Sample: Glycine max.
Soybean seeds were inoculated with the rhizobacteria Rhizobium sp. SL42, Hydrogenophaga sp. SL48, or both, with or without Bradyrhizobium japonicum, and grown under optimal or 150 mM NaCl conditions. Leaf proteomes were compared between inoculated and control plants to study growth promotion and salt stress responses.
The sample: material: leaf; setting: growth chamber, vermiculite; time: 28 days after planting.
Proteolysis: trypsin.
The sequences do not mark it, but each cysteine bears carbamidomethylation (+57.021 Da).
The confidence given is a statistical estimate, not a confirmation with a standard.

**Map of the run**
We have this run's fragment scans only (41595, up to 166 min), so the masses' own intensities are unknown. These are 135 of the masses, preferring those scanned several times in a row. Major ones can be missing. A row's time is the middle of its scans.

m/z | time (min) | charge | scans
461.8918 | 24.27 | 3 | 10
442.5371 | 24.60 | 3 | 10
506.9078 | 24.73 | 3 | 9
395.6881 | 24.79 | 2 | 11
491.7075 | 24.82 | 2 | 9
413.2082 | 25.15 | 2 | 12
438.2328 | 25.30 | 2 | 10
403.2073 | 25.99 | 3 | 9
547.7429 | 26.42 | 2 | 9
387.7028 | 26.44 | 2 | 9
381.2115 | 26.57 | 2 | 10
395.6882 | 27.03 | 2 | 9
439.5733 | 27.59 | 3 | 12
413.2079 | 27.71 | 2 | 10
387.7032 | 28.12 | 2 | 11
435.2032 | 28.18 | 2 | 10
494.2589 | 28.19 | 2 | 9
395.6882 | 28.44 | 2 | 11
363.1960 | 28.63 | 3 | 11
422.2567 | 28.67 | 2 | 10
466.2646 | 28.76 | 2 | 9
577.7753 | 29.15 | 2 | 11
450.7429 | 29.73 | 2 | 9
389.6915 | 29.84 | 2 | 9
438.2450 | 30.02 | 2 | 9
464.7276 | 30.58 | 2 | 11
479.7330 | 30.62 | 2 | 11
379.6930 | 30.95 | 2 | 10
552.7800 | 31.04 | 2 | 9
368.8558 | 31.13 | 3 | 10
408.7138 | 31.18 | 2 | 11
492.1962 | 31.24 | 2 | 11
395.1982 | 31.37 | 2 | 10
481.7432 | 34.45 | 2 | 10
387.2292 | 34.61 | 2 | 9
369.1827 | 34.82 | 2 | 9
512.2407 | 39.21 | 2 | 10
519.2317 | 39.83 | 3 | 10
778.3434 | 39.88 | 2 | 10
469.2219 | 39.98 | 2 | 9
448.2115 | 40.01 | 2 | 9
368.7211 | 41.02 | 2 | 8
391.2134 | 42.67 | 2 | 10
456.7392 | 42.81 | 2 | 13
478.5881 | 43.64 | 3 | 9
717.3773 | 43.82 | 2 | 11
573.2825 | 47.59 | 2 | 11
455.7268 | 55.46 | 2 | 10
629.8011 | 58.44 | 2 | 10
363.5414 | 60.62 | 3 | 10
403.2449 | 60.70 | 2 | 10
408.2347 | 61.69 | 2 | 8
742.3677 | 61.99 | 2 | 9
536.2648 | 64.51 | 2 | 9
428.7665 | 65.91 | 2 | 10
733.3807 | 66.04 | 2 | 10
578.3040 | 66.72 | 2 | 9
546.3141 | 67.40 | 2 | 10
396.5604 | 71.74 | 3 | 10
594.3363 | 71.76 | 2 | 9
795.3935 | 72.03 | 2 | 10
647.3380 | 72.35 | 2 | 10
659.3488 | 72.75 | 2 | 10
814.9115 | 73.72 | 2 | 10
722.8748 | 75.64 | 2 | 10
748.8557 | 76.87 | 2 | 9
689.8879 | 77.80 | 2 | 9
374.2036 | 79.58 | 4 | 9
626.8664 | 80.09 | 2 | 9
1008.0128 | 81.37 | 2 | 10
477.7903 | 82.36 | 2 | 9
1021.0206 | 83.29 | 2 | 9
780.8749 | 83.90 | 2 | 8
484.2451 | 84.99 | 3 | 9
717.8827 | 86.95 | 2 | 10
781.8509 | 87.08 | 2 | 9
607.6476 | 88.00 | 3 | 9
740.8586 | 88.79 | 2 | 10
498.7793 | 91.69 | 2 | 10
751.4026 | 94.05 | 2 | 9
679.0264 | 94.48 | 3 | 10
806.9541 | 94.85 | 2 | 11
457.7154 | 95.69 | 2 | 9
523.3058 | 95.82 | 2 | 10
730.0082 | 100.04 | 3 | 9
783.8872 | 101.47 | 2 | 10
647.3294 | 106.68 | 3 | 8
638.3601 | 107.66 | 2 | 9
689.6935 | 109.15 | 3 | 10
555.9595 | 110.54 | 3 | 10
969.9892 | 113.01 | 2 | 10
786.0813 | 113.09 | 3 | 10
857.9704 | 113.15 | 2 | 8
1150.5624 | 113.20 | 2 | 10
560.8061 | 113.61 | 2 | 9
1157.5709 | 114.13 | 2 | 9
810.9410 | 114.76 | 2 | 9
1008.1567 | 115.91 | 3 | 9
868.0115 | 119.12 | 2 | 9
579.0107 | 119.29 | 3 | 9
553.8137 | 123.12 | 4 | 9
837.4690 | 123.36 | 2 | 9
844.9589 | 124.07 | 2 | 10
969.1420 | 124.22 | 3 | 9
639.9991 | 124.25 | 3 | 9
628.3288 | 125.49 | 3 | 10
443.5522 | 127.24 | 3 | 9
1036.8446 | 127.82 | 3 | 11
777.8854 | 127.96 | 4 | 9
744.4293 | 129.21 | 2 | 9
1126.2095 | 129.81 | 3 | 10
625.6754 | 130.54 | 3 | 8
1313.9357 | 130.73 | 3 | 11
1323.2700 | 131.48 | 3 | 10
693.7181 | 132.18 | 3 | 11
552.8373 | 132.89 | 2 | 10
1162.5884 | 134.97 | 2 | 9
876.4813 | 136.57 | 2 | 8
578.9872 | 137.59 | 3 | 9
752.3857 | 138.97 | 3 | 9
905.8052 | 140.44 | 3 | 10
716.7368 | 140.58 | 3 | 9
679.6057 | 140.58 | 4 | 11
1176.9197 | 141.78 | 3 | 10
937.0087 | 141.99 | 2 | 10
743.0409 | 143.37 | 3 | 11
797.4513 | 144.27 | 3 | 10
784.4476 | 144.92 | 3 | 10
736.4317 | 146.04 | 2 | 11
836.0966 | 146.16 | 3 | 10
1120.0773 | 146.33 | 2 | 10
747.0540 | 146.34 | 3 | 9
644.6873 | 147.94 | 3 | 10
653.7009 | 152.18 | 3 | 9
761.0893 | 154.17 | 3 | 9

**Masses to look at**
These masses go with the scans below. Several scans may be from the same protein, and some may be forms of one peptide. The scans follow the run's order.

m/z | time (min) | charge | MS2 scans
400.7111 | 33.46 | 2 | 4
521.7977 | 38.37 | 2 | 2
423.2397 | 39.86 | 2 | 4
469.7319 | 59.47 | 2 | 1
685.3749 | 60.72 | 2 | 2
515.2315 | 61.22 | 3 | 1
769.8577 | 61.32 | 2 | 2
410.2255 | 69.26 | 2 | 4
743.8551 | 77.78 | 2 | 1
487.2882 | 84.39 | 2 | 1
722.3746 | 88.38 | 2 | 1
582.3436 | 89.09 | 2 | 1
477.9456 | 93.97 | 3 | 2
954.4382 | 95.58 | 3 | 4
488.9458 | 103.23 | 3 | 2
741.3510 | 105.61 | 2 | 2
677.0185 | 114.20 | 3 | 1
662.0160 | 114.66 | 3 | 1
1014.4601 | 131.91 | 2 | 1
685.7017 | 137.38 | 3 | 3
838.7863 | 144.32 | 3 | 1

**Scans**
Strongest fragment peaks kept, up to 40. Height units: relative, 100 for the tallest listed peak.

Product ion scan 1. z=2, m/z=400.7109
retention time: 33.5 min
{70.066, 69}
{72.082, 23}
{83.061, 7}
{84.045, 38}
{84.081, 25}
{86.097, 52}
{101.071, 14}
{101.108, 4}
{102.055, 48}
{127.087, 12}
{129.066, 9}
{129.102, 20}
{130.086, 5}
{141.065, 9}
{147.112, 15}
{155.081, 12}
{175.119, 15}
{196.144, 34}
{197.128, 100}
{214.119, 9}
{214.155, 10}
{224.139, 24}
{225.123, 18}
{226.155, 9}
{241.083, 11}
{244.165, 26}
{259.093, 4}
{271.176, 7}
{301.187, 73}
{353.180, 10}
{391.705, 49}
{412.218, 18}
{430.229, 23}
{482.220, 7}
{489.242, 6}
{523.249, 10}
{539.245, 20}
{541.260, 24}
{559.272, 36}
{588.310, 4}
Proposed peptides:
1) QLEEGPK 99%
Protein: Aminomethyltransferase (LOC100778188, I1KNF5)
Assignments:
immonium P: 70.066
immonium E-H2O: 84.045
immonium K-NH3: 84.081
immonium L/I: 86.097
a_1: 101.071
immonium K: 101.108
immonium E: 102.055
internal-GP-CO: 127.087
y_1-H2O: 129.102
y_1-NH3: 130.086
y_1: 147.112
internal-GP: 155.081
a_2: 214.155
b_2-H2O: 224.139
b_2-NH3: 225.123
y_2-H2O: 226.155
internal-EE-H2O: 241.083
y_2: 244.165
internal-EE: 259.093
y_3: 301.187
b_3-H2O: 353.180
parent-H2O++: 391.705
y_4-H2O: 412.218
y_4: 430.229
b_4-H2O: 482.220
b_5-H2O: 539.245
y_5-H2O: 541.260
y_5: 559.272

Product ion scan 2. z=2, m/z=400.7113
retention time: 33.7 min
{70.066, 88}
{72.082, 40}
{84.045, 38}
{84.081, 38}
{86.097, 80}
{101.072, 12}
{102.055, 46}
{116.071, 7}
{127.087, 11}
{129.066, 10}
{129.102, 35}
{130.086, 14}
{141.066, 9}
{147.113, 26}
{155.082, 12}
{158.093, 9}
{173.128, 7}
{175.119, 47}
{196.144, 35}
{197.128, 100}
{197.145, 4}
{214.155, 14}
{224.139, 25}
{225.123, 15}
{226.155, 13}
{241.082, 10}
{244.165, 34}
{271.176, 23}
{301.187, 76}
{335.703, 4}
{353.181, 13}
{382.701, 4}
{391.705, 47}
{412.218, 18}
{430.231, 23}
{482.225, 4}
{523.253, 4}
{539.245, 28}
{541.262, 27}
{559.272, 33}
Same precursor as scan 1 and at about the same time. Shared peaks include that scan's y_1, y_2, y_3, y_4 and y_5.
Proposed peptides:
1) QLEEGPK 99%
Protein: Aminomethyltransferase (LOC100778188, I1KNF5)
Assignments:
immonium P: 70.066
immonium E-H2O: 84.045
immonium K-NH3: 84.081
immonium L/I: 86.097
a_1: 101.072
immonium E: 102.055
internal-GP-CO: 127.087
y_1-H2O: 129.102
y_1-NH3: 130.086
y_1: 147.113
internal-GP: 155.082
a_2: 214.155
b_2-H2O: 224.139
b_2-NH3: 225.123
y_2-H2O: 226.155
y_2: 244.165
y_3: 301.187
b_3-H2O: 353.181
parent-H2O++: 391.705
y_4-H2O: 412.218
y_4: 430.231
b_4-H2O: 482.225
b_5-H2O: 539.245
y_5-H2O: 541.262
y_5: 559.272

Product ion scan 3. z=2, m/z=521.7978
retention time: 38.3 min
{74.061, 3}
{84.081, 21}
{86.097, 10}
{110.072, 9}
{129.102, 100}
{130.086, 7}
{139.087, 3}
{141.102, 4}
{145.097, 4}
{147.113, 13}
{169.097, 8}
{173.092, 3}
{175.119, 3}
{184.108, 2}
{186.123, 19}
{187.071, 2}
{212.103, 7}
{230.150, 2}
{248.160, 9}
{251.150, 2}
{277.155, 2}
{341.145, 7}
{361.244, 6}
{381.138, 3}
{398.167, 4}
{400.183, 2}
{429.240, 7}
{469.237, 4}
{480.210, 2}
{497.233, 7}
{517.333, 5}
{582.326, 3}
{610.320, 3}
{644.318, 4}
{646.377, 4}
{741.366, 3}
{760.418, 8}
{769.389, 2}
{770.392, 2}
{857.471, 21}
Proposed peptides:
1) GKPNEGVLTK 99%
Protein: Aminomethyltransferase (LOC100778188, I1KNF5)
Assignments:
immonium T: 74.061
immonium K-NH3: 84.081
immonium L/I: 86.097
y_1-H2O: 129.102
y_1-NH3: 130.086
y_1: 147.113
b_2-NH3: 169.097
b_2: 186.123
y_2-H2O: 230.150
y_2: 248.160
internal-PNE: 341.145
y_3: 361.244
internal-PNEG: 398.167
internal-NEGV: 400.183
y_8++: 429.240
internal-KPNE: 469.237
internal-PNEGV: 497.233
y_5: 517.333
internal-PNEGVL: 610.320
y_6: 646.377
y_7: 760.418
y_8: 857.471

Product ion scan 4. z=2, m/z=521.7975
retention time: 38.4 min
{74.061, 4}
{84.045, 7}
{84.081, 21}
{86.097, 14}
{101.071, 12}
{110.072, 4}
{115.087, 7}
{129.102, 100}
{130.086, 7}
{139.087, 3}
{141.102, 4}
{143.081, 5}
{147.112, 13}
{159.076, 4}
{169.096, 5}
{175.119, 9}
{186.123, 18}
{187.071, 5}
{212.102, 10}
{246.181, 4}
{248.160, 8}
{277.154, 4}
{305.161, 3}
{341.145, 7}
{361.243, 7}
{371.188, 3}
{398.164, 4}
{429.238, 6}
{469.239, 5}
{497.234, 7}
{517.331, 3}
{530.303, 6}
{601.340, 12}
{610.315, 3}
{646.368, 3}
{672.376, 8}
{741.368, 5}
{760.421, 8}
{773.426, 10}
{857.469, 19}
Same precursor as scan 3 and at about the same time. Recurring here: that scan's y_1, y_2, y_3, y_5, y_6, y_7, y_8 and y_8++.
Proposed peptides:
1) GKPNEGVLTK 99%
Protein: Aminomethyltransferase (LOC100778188, I1KNF5)
Assignments:
immonium T: 74.061
immonium E-H2O: 84.045
immonium K-NH3: 84.081
immonium L/I: 86.097
y_1-H2O: 129.102
y_1-NH3: 130.086
y_1: 147.112
b_2-NH3: 169.096
b_2: 186.123
y_2: 248.160
internal-PNE: 341.145
y_3: 361.243
internal-PNEG: 398.164
y_8++: 429.238
internal-KPNE: 469.239
internal-PNEGV: 497.234
y_5: 517.331
internal-PNEGVL: 610.315
y_6: 646.368
y_7: 760.421
y_8: 857.469

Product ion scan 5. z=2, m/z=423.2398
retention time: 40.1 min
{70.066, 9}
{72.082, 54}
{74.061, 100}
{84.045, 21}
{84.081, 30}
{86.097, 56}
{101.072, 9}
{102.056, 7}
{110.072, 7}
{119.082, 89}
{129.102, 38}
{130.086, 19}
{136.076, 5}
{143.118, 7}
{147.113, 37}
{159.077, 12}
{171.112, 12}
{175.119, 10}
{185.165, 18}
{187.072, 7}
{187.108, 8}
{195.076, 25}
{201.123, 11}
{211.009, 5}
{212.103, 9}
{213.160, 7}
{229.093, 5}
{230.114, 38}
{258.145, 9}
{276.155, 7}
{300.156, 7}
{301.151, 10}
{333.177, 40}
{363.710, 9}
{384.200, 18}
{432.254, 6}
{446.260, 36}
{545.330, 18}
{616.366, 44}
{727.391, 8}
Proposed peptides:
1) TQAVLGEK 99%
Protein: KH type-2 domain-containing protein (LOC100795045, A0A0R0G342)
Assignments:
immonium V: 72.082
a_1: 74.061
immonium E-H2O: 84.045
immonium K-NH3: 84.081
immonium L/I: 86.097
immonium Q: 101.072
immonium E: 102.056
y_1-H2O: 129.102
y_1-NH3: 130.086
internal-AV-CO: 143.118
y_1: 147.113
internal-GE-CO: 159.077
internal-AV: 171.112
internal-VL-CO: 185.165
internal-GE: 187.072
b_2-H2O: 212.103
internal-VL: 213.160
b_2: 230.114
y_2-H2O: 258.145
y_2: 276.155
internal-LGE: 300.156
b_3: 301.151
y_3: 333.177
y_7-H2O++: 363.710
y_4: 446.260
y_5: 545.330
y_6: 616.366

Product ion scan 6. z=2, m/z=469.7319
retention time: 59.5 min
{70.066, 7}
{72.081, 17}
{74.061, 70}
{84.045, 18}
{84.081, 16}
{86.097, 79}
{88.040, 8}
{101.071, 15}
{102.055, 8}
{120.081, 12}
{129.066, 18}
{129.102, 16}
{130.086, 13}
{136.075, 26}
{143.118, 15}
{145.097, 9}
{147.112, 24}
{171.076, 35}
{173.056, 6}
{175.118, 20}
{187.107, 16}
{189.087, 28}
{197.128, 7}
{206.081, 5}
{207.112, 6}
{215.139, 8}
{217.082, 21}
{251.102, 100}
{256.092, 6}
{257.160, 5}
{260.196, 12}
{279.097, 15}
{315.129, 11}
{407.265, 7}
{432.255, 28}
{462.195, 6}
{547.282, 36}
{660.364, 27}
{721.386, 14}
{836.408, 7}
Proposed peptides:
1) DYIDSAVR 98%
Protein: KH type-2 domain-containing protein (LOC100795045, A0A0R0G342)
Assignments:
immonium V: 72.081
immonium L/I: 86.097
a_1: 88.040
immonium Y: 136.075
y_1: 175.118
a_2: 251.102
y_2-NH3: 257.160
b_2: 279.097
y_4: 432.255
y_5: 547.282
y_6: 660.364

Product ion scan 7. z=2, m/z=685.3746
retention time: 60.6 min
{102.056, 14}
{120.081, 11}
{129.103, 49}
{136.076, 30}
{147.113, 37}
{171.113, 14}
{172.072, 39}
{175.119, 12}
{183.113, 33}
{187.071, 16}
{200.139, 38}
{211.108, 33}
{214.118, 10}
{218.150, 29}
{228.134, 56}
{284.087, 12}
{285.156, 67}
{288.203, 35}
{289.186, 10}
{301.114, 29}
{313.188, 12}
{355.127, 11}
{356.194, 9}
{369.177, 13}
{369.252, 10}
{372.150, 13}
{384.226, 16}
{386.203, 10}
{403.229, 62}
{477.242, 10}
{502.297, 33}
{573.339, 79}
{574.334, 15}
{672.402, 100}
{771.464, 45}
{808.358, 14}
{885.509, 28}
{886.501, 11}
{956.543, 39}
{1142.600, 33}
Proposed peptides:
1) INGEANVVAVNAAK 99%
Protein: NAD(P)-binding domain-containing protein (LOC100791538, I1J4R0)
Assignments:
immonium E: 102.056
y_1-H2O: 129.103
y_1: 147.113
internal-VA: 171.113
internal-NG: 172.072
internal-GE: 187.071
a_2: 200.139
b_2-NH3: 211.108
internal-NV: 214.118
y_2: 218.150
b_2: 228.134
b_3: 285.156
y_3: 289.186
internal-NGE: 301.114
internal-NVV: 313.188
internal-AVNA: 356.194
internal-NGEA: 372.150
internal-ANVV: 384.226
y_4-NH3: 386.203
y_4: 403.229
y_5: 502.297
y_6: 573.339
y_7: 672.402
y_8: 771.464
y_9: 885.509
y_10: 956.543
y_12: 1142.600

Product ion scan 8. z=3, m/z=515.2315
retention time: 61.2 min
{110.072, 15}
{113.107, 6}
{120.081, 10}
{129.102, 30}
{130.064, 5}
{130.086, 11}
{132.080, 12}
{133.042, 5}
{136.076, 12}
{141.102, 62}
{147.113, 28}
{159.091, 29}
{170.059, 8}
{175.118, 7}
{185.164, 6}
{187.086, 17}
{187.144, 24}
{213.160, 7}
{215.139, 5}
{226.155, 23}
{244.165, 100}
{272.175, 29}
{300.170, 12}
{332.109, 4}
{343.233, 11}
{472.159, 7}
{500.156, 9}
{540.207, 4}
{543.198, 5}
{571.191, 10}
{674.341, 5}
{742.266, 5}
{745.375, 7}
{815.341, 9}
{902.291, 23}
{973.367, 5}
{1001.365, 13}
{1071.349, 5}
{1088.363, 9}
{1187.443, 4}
Proposed peptides:
1) LWCSDHASEDVPK 98%
Protein: NADP-dependent oxidoreductase domain-containing protein (LOC100801791, I1J6Z7)
Assignments:
immonium H: 110.072
y_1-H2O: 129.102
y_1-NH3: 130.086
immonium C(cam): 133.042
y_1: 147.113
immonium W: 159.091
y_2-H2O: 226.155
y_2: 244.165
a_2: 272.175
b_2: 300.170
internal-SED: 332.109
y_3: 343.233
internal-CSDH: 500.156
y_6: 674.341
y_7: 745.375

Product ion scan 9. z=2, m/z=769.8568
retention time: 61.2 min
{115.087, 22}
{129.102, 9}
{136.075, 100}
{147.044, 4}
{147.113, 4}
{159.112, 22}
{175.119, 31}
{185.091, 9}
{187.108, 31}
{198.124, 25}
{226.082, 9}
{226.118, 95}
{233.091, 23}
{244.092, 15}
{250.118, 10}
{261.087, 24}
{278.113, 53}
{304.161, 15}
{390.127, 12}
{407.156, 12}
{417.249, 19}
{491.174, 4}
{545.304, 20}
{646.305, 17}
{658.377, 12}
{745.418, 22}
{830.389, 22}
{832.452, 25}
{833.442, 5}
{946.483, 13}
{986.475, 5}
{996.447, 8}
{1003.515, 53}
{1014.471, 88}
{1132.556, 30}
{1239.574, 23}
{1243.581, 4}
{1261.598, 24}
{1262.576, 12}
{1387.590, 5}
Proposed peptides:
1) YNEEGNSSIQLER 99%
Protein: Tubulin beta chain (LOC100781525, I1JT28)
Assignments:
immonium Y: 136.075
y_1: 175.119
internal-NE-H2O: 226.082
internal-NE: 244.092
a_2: 250.118
b_2-NH3: 261.087
b_2: 278.113
y_2: 304.161
b_3-NH3: 390.127
b_3: 407.156
y_3: 417.249
y_4: 545.304
y_6: 745.418
y_7: 832.452
y_9: 1003.515
y_10: 1132.556
y_11-H2O: 1243.581
y_11: 1261.598
Probably mixed in: SVIPQPSPSPADESK, charge 2, m/z 769.89; its peaks: y_1 147.113, b_2 187.108, y_6 646.305, y_8 830.389, y_10 1014.471, y_12 1239.574

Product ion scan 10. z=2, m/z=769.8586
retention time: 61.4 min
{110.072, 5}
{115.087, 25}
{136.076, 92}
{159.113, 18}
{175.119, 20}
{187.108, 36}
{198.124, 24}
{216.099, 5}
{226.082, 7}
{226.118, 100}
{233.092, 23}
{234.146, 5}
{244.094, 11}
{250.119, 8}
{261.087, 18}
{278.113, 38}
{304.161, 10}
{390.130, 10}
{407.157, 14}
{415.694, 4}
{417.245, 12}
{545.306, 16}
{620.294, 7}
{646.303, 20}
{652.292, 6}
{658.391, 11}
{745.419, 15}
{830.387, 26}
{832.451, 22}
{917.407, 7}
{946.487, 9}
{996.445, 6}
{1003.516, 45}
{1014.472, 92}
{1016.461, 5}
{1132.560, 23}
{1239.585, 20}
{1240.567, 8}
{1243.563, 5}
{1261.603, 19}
Same precursor as scan 9 and at about the same time. Recurring here: scan 9's y_2, y_3, y_4, y_6, y_7, y_9, y_10 and y_11.
Proposed peptides:
1) YNEEGNSSIQLER 99%
Protein: Tubulin beta chain (LOC100781525, I1JT28)
Assignments:
immonium Y: 136.076
y_1: 175.119
internal-NE-CO: 216.099
internal-NE-H2O: 226.082
internal-NE: 244.094
a_2: 250.119
b_2-NH3: 261.087
b_2: 278.113
y_2: 304.161
b_3-NH3: 390.130
b_3: 407.157
y_3: 417.245
y_4: 545.306
y_5: 658.391
y_6: 745.419
y_7: 832.451
y_8: 946.487
y_9: 1003.516
y_10: 1132.560
y_11: 1261.603
Probably mixed in: SVIPQPSPSPADESK, charge 2, m/z 769.89; its peaks: b_2 187.108, y_2 234.146, y_6 646.303, y_8 830.387, y_10 1014.472, y_12 1239.585

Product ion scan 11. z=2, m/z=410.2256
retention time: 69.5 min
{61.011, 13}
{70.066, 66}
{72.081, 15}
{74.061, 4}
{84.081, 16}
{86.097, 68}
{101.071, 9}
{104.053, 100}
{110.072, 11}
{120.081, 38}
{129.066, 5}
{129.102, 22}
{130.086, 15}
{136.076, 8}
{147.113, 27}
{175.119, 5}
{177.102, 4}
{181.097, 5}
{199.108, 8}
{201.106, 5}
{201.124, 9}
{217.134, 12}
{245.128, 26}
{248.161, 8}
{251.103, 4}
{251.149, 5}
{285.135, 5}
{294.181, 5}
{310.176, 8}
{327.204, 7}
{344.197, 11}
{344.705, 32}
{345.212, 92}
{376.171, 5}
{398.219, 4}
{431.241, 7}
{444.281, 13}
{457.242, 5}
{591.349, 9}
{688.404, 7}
Proposed peptides:
1) MPFVPTK 99%
Protein: Aminomethyltransferase (LOC100778188, I1KNF5)
Assignments:
immonium P: 70.066
immonium V: 72.081
immonium T: 74.061
immonium K-NH3: 84.081
immonium M: 104.053
immonium F: 120.081
y_1-H2O: 129.102
y_1-NH3: 130.086
y_1: 147.113
internal-PT-H2O: 181.097
internal-PT: 199.108
a_2: 201.106
internal-PF-CO: 217.134
internal-PF: 245.128
y_2: 248.161
y_3-H2O: 327.204
internal-PFV: 344.197
y_6++: 344.705
y_3: 345.212
b_3: 376.171
y_4: 444.281
y_5: 591.349
y_6: 688.404

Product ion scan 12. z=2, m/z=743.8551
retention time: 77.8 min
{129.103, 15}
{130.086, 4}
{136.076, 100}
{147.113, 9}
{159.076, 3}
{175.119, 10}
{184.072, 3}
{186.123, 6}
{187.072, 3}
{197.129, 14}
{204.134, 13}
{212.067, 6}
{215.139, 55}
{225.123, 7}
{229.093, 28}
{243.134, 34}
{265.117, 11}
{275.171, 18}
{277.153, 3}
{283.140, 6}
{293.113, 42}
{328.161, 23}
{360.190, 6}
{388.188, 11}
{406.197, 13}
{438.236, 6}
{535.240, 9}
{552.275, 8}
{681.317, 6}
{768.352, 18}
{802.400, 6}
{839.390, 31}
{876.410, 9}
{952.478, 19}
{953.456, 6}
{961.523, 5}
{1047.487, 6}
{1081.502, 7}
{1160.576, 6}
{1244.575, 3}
Proposed peptides:
1) ELYEIASENYAGK 99%
Protein: GST C-terminal domain-containing protein (LOC100813447, I1NDD4)
Assignments:
y_1-H2O: 129.103
y_1-NH3: 130.086
immonium Y: 136.076
y_1: 147.113
internal-AS: 159.076
y_2-H2O: 186.123
y_2: 204.134
a_2: 215.139
b_2-H2O: 225.123
b_2: 243.134
internal-YE-CO: 265.117
y_3: 275.171
internal-LY: 277.153
internal-YE: 293.113
b_3-H2O: 388.188
b_3: 406.197
y_4: 438.236
b_4: 535.240
y_5: 552.275
y_6: 681.317
y_7: 768.352
y_8: 839.390
y_9: 952.478
y_11: 1244.575

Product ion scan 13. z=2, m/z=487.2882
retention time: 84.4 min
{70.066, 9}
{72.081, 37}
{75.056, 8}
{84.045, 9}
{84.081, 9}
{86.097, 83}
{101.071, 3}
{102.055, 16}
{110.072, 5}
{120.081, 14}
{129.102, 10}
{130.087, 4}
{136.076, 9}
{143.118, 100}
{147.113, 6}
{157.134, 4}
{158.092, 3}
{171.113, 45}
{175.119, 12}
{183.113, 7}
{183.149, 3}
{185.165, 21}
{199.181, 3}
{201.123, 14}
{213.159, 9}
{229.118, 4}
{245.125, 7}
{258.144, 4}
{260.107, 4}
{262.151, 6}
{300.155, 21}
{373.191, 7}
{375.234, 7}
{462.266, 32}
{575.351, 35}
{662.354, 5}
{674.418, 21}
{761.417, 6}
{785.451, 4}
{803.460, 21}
Proposed peptides:
1) GIEVISLSR 99%
Protein: NAD(P)-binding domain-containing protein (LOC100791538, I1J4R0)
Assignments:
immonium V: 72.081
immonium E-H2O: 84.045
immonium L/I: 86.097
immonium E: 102.055
a_2: 143.118
y_1-NH3: 158.092
b_2: 171.113
y_1: 175.119
internal-IS-H2O: 183.113
internal-VI-CO: 185.165
internal-IS: 201.123
internal-VI: 213.159
internal-EV: 229.118
y_2-NH3: 245.125
y_2: 262.151
b_3: 300.155
y_3: 375.234
y_4: 462.266
y_5: 575.351
y_6: 674.418
y_7-H2O: 785.451
y_7: 803.460

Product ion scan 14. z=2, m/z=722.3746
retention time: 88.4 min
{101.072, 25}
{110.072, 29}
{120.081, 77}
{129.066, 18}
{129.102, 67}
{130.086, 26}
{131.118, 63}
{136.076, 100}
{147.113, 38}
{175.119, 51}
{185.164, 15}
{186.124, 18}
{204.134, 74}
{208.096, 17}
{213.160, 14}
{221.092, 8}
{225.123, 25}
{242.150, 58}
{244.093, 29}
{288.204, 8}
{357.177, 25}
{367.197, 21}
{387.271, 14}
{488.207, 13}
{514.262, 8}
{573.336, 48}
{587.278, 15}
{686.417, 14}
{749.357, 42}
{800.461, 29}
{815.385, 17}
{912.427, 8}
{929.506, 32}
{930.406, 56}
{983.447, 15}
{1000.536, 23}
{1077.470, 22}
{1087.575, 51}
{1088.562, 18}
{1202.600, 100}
Proposed peptides:
1) IQDSAENLGEVLR 99%
Protein: Transmembrane 9 superfamily member (LOC100804029, I1K8M2)
Assignments:
immonium Q: 101.072
y_1: 175.119
b_2-NH3: 225.123
b_2: 242.150
y_2: 288.204
b_3: 357.177
y_3: 387.271
y_5: 573.336
y_6: 686.417
y_7: 800.461
y_8: 929.506
y_9: 1000.536
y_10: 1087.575
y_11: 1202.600

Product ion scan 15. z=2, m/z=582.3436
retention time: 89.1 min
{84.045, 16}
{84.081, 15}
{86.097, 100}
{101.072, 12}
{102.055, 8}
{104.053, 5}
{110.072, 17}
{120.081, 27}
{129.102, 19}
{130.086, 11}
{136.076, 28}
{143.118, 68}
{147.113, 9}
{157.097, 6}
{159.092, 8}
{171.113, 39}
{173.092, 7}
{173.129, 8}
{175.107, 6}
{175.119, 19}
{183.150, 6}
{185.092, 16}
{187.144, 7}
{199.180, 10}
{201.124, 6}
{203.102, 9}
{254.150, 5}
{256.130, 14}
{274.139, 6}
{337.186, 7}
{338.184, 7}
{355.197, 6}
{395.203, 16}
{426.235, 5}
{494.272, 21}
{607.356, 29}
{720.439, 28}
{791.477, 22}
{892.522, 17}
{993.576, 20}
Proposed peptides:
1) AVTTAILVGYR 99%
Protein: NADP-dependent oxidoreductase domain-containing protein (LOC100801791, I1J6Z7)
Assignments:
immonium L/I: 86.097
internal-VG-CO: 129.102
immonium Y: 136.076
a_2: 143.118
internal-VG: 157.097
b_2: 171.113
internal-TA: 173.092
internal-VT-CO: 173.129
internal-TT-CO: 175.107
y_1: 175.119
internal-TT-H2O: 185.092
internal-VT: 201.124
internal-TT: 203.102
b_3-H2O: 254.150
internal-TTA-H2O: 256.130
internal-TTA: 274.139
y_2: 338.184
b_4-H2O: 355.197
y_3: 395.203
b_5-H2O: 426.235
y_4: 494.272
y_5: 607.356
y_6: 720.439
y_7: 791.477
y_8: 892.522
y_9: 993.576

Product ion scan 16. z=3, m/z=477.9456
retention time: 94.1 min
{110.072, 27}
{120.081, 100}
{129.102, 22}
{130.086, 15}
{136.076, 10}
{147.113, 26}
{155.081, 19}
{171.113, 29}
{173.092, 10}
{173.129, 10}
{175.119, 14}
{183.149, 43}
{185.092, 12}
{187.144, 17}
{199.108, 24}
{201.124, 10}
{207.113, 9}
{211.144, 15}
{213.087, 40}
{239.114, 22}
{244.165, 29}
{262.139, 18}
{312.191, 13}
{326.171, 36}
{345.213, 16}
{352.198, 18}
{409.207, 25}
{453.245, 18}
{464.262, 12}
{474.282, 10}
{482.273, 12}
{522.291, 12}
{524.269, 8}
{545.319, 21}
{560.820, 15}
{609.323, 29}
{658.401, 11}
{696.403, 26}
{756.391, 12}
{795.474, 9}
Proposed peptides:
1) TPLPDLVTIHTPK 99%
Protein: KH type-2 domain-containing protein (LOC100795045, A0A0R0G342)
Assignments:
immonium H: 110.072
y_1-H2O: 129.102
y_1-NH3: 130.086
y_1: 147.113
a_2: 171.113
b_2: 199.108
y_2: 244.165
b_3: 312.191
internal-LPD: 326.171
y_3: 345.213
internal-TIH: 352.198
internal-TIHT: 453.245
y_4-H2O: 464.262
y_4: 482.273
b_5: 524.269
y_10++: 560.820
y_6: 696.403
y_7: 795.474
Probably mixed in: EAFSLFDK, charge 2, m/z 478.74; its peaks: y_2 262.139, y_3 409.207, y_4 522.291, y_5 609.323, y_6 756.391

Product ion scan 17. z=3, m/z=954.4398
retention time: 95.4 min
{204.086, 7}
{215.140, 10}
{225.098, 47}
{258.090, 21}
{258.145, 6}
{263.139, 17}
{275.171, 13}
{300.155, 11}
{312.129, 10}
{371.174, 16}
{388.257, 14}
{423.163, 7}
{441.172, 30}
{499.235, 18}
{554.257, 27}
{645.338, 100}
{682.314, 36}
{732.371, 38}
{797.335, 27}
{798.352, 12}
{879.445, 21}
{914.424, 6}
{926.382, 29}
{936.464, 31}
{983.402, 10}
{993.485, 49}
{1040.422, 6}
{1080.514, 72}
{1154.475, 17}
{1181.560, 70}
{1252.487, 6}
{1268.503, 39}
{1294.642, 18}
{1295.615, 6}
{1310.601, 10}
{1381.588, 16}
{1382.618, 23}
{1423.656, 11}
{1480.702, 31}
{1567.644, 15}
Proposed peptides:
1) SHSEIQDEGGNNIGEITSGGFSPCLQK 99%
Protein: Aminomethyltransferase (LOC100778188, I1KNF5)
Assignments:
internal-IT: 215.140
b_2: 225.098
internal-PC: 258.090
y_2-NH3: 258.145
y_2: 275.171
internal-IGE: 300.155
b_3: 312.129
internal-PCL: 371.174
y_3: 388.257
b_4-H2O: 423.163
b_4: 441.172
internal-PCLQ: 499.235
b_5: 554.257
y_5: 645.338
b_6: 682.314
y_6: 732.371
b_7: 797.335
y_7: 879.445
b_8: 926.382
y_8: 936.464
b_9: 983.402
y_9: 993.485
b_10: 1040.422
y_10: 1080.514
b_11: 1154.475
y_11: 1181.560
b_12: 1268.503
y_12: 1294.642
y_25-NH3++: 1310.601
b_13: 1381.588
y_14: 1480.702
b_15: 1567.644

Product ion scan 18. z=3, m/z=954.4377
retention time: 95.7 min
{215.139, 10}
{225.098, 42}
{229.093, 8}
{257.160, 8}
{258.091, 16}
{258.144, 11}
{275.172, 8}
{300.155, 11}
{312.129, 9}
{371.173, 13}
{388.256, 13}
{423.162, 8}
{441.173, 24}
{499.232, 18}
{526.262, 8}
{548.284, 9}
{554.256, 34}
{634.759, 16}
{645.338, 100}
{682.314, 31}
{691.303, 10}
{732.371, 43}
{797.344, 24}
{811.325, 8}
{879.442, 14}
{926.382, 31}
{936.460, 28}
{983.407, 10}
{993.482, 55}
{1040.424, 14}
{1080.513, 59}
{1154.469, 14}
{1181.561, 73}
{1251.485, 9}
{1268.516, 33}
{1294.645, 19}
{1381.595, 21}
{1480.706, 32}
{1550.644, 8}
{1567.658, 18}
Same precursor as scan 17 and at about the same time. Shared peaks include that scan's y_6, y_7, y_8, y_9, y_10, y_11, y_12 and y_14.
Proposed peptides:
1) SHSEIQDEGGNNIGEITSGGFSPCLQK 99%
Protein: Aminomethyltransferase (LOC100778188, I1KNF5)
Assignments:
internal-IT: 215.139
b_2: 225.098
internal-NN: 229.093
y_2-H2O: 257.160
internal-PC: 258.091
y_2-NH3: 258.144
y_2: 275.172
internal-IGE: 300.155
b_3: 312.129
internal-PCL: 371.173
y_3: 388.256
b_4-H2O: 423.162
b_4: 441.173
internal-PCLQ: 499.232
a_5: 526.262
y_4: 548.284
b_5: 554.256
b_12++: 634.759
y_5: 645.338
b_6: 682.314
b_13++: 691.303
y_6: 732.371
b_7: 797.344
y_7: 879.442
b_8: 926.382
y_8: 936.460
b_9: 983.407
y_9: 993.482
b_10: 1040.424
y_10: 1080.513
b_11: 1154.469
y_11: 1181.561
b_12-NH3: 1251.485
b_12: 1268.516
y_12: 1294.645
b_13: 1381.595
y_14: 1480.706
b_15-NH3: 1550.644
b_15: 1567.658

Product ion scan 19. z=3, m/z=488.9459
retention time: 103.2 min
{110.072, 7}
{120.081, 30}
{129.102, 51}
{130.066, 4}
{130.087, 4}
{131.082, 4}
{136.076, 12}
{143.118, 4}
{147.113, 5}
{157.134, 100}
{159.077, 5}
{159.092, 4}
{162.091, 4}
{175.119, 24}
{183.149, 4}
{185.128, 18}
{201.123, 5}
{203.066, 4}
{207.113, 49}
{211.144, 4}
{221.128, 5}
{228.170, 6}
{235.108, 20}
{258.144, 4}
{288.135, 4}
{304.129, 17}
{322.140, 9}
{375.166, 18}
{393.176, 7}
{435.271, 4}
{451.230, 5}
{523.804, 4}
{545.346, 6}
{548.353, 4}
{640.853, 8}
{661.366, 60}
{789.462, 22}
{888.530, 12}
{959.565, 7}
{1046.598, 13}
Proposed peptides:
1) AISFSAVKPIFER 99%
Protein: GST C-terminal domain-containing protein (LOC100813447, I1NDD4)
Assignments:
immonium F: 120.081
internal-SA-CO: 131.082
a_2: 157.134
internal-SA: 159.077
y_1: 175.119
internal-PI-CO: 183.149
b_2: 185.128
internal-IS: 201.123
internal-SF-CO: 207.113
internal-PI: 211.144
internal-VK: 228.170
internal-SF: 235.108
internal-SAV: 258.144
internal-SFS-H2O: 304.129
internal-SFS: 322.140
internal-SFSA: 393.176
y_3: 451.230
y_9++: 523.804
y_11++: 640.853
y_5: 661.366
y_6: 789.462
y_7: 888.530
y_8: 959.565
y_9: 1046.598

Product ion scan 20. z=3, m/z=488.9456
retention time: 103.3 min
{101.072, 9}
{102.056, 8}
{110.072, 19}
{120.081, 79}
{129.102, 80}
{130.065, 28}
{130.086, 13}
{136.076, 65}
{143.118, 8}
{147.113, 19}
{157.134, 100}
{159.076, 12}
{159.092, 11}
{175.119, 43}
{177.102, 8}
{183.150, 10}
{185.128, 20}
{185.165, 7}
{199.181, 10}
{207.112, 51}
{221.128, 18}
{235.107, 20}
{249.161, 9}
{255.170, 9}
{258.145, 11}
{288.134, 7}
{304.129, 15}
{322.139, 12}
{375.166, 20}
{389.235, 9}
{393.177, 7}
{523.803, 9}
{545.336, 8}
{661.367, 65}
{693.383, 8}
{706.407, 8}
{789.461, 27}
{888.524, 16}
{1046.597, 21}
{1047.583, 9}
The same precursor as scan 19 and at about the same time. Shared peaks include that scan's b_2, y_1, y_5, y_6, y_7, y_9 and y_9++.
Proposed peptides:
1) AISFSAVKPIFER 99%
Protein: GST C-terminal domain-containing protein (LOC100813447, I1NDD4)
Assignments:
immonium E: 102.056
immonium F: 120.081
a_2: 157.134
internal-SA: 159.076
y_1: 175.119
b_2: 185.128
internal-SF-CO: 207.112
internal-SF: 235.107
internal-SAV: 258.145
internal-SFS-H2O: 304.129
internal-SFS: 322.139
internal-SFSA: 393.177
y_9++: 523.803
y_5: 661.367
y_6: 789.461
y_7: 888.524
y_9: 1046.597

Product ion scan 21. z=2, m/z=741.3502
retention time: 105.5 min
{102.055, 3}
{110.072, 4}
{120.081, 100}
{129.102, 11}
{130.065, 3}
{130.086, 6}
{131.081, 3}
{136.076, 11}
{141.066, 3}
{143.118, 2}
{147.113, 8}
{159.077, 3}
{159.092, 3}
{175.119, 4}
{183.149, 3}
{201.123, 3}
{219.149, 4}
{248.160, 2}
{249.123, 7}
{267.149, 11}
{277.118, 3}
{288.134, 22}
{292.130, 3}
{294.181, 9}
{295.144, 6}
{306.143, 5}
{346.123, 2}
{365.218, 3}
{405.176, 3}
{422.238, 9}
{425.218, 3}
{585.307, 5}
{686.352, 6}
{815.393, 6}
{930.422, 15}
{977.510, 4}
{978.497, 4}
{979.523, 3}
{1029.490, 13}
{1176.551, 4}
Proposed peptides:
1) GTFFVDETYGAFK 99%
Protein: NADP-dependent oxidoreductase domain-containing protein (LOC100801791, I1J6Z7)
Assignments:
immonium E: 102.055
immonium F: 120.081
y_1-H2O: 129.102
y_1-NH3: 130.086
a_2: 131.081
immonium Y: 136.076
b_2-H2O: 141.066
y_1: 147.113
b_2: 159.077
internal-TF: 249.123
internal-FF-CO: 267.149
b_3-H2O: 288.134
internal-YGA: 292.130
y_2: 294.181
internal-FF: 295.144
b_3: 306.143
internal-DET: 346.123
y_3: 365.218
y_4: 422.238
y_5: 585.307
y_6: 686.352
y_7: 815.393
y_8: 930.422
y_9: 1029.490
y_10: 1176.551

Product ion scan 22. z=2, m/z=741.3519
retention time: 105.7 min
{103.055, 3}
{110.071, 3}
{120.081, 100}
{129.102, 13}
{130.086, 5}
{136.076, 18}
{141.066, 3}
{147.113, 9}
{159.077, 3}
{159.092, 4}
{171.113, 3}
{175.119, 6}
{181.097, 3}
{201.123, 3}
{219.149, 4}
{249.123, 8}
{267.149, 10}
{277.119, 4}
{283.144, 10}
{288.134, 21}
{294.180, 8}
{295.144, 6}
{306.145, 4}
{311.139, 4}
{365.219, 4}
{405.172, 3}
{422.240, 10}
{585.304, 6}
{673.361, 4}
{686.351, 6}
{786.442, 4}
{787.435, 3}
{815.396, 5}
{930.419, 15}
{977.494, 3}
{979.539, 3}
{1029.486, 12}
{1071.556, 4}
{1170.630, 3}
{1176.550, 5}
The same precursor as scan 21 and at about the same time. The peaks in common include that scan's y_3, y_4, y_5, y_6, y_7, y_8, y_9 and y_10.
Proposed peptides:
1) GTFFVDETYGAFK 99%
Protein: NADP-dependent oxidoreductase domain-containing protein (LOC100801791, I1J6Z7)
Assignments:
immonium F: 120.081
y_1-H2O: 129.102
y_1-NH3: 130.086
immonium Y: 136.076
b_2-H2O: 141.066
y_1: 147.113
b_2: 159.077
internal-TF: 249.123
internal-FF-CO: 267.149
b_3-H2O: 288.134
y_2: 294.180
internal-FF: 295.144
b_3: 306.145
y_3: 365.219
y_4: 422.240
y_5: 585.304
y_6: 686.351
y_7: 815.396
y_8: 930.419
y_9: 1029.486
y_10: 1176.550

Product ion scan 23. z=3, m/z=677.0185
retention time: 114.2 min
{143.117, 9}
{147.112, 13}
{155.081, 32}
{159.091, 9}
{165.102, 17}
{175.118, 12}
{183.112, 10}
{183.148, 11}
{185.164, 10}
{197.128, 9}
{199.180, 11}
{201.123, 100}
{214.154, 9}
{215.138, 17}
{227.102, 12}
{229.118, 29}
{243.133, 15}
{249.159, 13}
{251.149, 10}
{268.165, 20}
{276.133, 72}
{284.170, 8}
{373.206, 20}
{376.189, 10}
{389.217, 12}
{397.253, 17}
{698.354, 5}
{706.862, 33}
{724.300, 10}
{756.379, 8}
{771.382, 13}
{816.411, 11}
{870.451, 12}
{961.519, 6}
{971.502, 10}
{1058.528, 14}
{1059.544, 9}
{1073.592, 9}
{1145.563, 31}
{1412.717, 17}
Proposed peptides:
1) DIFQIPGISSTVNMEHIK 99%
Protein: GST C-terminal domain-containing protein (LOC100813447, I1NDD4)
Assignments:
y_1: 147.112
internal-PG: 155.081
a_2: 201.123
b_2: 229.118
internal-HI: 251.149
internal-IPG: 268.165
internal-FQ: 276.133
b_3: 376.189
internal-IFQ: 389.217
y_3: 397.253
y_13-NH3++: 698.354
y_13++: 706.862
y_6: 771.382
y_7: 870.451
b_9: 971.502
y_9: 1058.528
y_10: 1145.563
y_13: 1412.717

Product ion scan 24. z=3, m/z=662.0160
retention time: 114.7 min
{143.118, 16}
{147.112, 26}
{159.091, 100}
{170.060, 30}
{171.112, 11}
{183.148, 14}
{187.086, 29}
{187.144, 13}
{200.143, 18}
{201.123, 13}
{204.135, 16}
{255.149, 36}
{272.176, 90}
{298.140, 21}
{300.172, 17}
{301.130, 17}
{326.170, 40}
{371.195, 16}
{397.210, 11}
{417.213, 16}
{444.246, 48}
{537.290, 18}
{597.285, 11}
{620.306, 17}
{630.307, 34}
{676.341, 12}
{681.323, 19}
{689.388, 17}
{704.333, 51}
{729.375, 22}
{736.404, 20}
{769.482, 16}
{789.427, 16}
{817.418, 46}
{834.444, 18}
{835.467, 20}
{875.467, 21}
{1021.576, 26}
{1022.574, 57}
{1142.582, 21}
Proposed peptides:
1) RVDGFELPLDLVGEPAEK 90%
Protein: NAD(P)-binding domain-containing protein (LOC100791538, I1J4R0)
Assignments:
y_1: 147.112
internal-EPA: 298.140
internal-PLD: 326.170
y_4: 444.246
y_6: 630.307
a_6: 676.341
b_6: 704.333
y_7: 729.375
a_7: 789.427
b_7: 817.418
b_10: 1142.582

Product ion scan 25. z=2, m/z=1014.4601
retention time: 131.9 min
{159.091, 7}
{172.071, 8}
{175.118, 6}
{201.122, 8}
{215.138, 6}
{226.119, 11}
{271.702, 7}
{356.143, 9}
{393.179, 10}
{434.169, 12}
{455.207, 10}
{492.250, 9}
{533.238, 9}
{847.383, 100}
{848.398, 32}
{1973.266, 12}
Proposed peptides:
1) GNFDVFDWSIPEEVMDK 90%
Protein: NADP-dependent oxidoreductase domain-containing protein (LOC100801791, I1J6Z7)
Assignments:
immonium W: 159.091
b_2: 172.071
internal-SI: 201.122
internal-PEE: 356.143
y_3: 393.179
b_4: 434.169
y_4: 492.250
b_5: 533.238
y_7: 847.383

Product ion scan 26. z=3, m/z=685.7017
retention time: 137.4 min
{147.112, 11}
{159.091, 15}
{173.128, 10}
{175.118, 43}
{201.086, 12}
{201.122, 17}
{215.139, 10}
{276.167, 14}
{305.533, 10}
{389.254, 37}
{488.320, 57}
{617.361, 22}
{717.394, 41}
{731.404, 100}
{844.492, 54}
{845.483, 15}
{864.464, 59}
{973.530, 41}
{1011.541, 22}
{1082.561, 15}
Proposed peptides:
1) KFVADGVFFAELNEVLTR 99%
Protein: KH type-2 domain-containing protein (LOC100795045, A0A0R0G342)
Assignments:
y_1: 175.118
internal-AE: 201.086
internal-LT: 215.139
b_2: 276.167
y_3: 389.254
y_4: 488.320
y_5: 617.361
b_7: 717.394
y_6: 731.404
y_7: 844.492
b_8: 864.464
y_8: 973.530
b_9: 1011.541
b_10: 1082.561

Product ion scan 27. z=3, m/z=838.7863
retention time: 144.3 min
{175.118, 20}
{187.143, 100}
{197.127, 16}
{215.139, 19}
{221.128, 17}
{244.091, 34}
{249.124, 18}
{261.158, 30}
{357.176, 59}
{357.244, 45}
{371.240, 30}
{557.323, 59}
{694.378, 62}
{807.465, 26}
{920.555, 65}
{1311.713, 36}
Proposed peptides:
1) TLQDLQLDYLDLYLIHWPVR 90%
Protein: NADP-dependent oxidoreductase domain-containing protein (LOC100801791, I1J6Z7)
Assignments:
y_1: 175.118
a_2: 187.143
b_2-H2O: 197.127
b_2: 215.139
internal-QD: 244.091
internal-LQD: 357.176
y_3: 371.240
y_4: 557.323
y_5: 694.378
y_6: 807.465
y_7: 920.555
y_10: 1311.713

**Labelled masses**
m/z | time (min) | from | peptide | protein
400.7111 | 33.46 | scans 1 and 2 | QLEEGPK | Aminomethyltransferase (I1KNF5)
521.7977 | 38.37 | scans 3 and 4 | GKPNEGVLTK | Aminomethyltransferase (I1KNF5)
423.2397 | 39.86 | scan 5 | TQAVLGEK | KH type-2 domain-containing protein (A0A0R0G342)
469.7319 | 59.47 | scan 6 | DYIDSAVR | KH type-2 domain-containing protein (A0A0R0G342)
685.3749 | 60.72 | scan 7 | INGEANVVAVNAAK | NAD(P)-binding domain-containing protein (I1J4R0)
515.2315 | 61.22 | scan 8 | LWCSDHASEDVPK | NADP-dependent oxidoreductase domain-containing protein (I1J6Z7)
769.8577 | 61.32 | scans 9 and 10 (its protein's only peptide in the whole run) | YNEEGNSSIQLER | Tubulin beta chain (I1JT28) (rests on one peptide)
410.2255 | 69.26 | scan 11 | MPFVPTK | Aminomethyltransferase (I1KNF5)
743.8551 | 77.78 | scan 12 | ELYEIASENYAGK | GST C-terminal domain-containing protein (I1NDD4)
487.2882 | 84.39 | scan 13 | GIEVISLSR | NAD(P)-binding domain-containing protein (I1J4R0)
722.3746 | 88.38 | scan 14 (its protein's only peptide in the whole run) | IQDSAENLGEVLR | Transmembrane 9 superfamily member (I1K8M2) (rests on one peptide)
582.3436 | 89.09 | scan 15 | AVTTAILVGYR | NADP-dependent oxidoreductase domain-containing protein (I1J6Z7)
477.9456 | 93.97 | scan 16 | TPLPDLVTIHTPK | KH type-2 domain-containing protein (A0A0R0G342)
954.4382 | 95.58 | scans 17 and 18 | SHSEIQDEGGNNIGEITSGGFSPCLQK | Aminomethyltransferase (I1KNF5)
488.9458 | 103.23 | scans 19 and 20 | AISFSAVKPIFER | GST C-terminal domain-containing protein (I1NDD4)
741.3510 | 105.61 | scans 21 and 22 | GTFFVDETYGAFK | NADP-dependent oxidoreductase domain-containing protein (I1J6Z7)
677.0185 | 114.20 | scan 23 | DIFQIPGISSTVNMEHIK | GST C-terminal domain-containing protein (I1NDD4)
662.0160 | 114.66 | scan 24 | RVDGFELPLDLVGEPAEK | NAD(P)-binding domain-containing protein (I1J4R0)
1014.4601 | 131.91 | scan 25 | GNFDVFDWSIPEEVMDK | NADP-dependent oxidoreductase domain-containing protein (I1J6Z7)
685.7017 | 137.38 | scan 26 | KFVADGVFFAELNEVLTR | KH type-2 domain-containing protein (A0A0R0G342)
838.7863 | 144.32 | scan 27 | TLQDLQLDYLDLYLIHWPVR | NADP-dependent oxidoreductase domain-containing protein (I1J6Z7)

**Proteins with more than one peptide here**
- Scans 1, 2, 3, 4, 11, 17 and 18: 4 peptides of Aminomethyltransferase (LOC100778188, I1KNF5). These scans cover residues 315-321, 336-362 and 386-402 of its 407 residues.
- Scans 5, 6, 16 and 26: 4 peptides of KH type-2 domain-containing protein (LOC100795045, A0A0R0G342). These scans cover residues 10-27, 55-62, 166-173 and 202-214 of its 236 residues.
- Scans 7, 13 and 24: 3 peptides of NAD(P)-binding domain-containing protein (LOC100791538, I1J4R0). These scans cover residues 93-101, 153-166 and 224-241 of its 303 residues.
- Scans 8, 15, 21, 22, 25 and 27: 5 peptides of NADP-dependent oxidoreductase domain-containing protein (LOC100801791, I1J6Z7). These scans cover residues 34-44, 82-94, 99-118, 263-279 and 291-303 of its 313 residues.
- Scans 12, 19, 20 and 23: 3 peptides of GST C-terminal domain-containing protein (LOC100813447, I1NDD4). These scans cover residues 99-111, 146-158 and 305-322 of its 357 residues.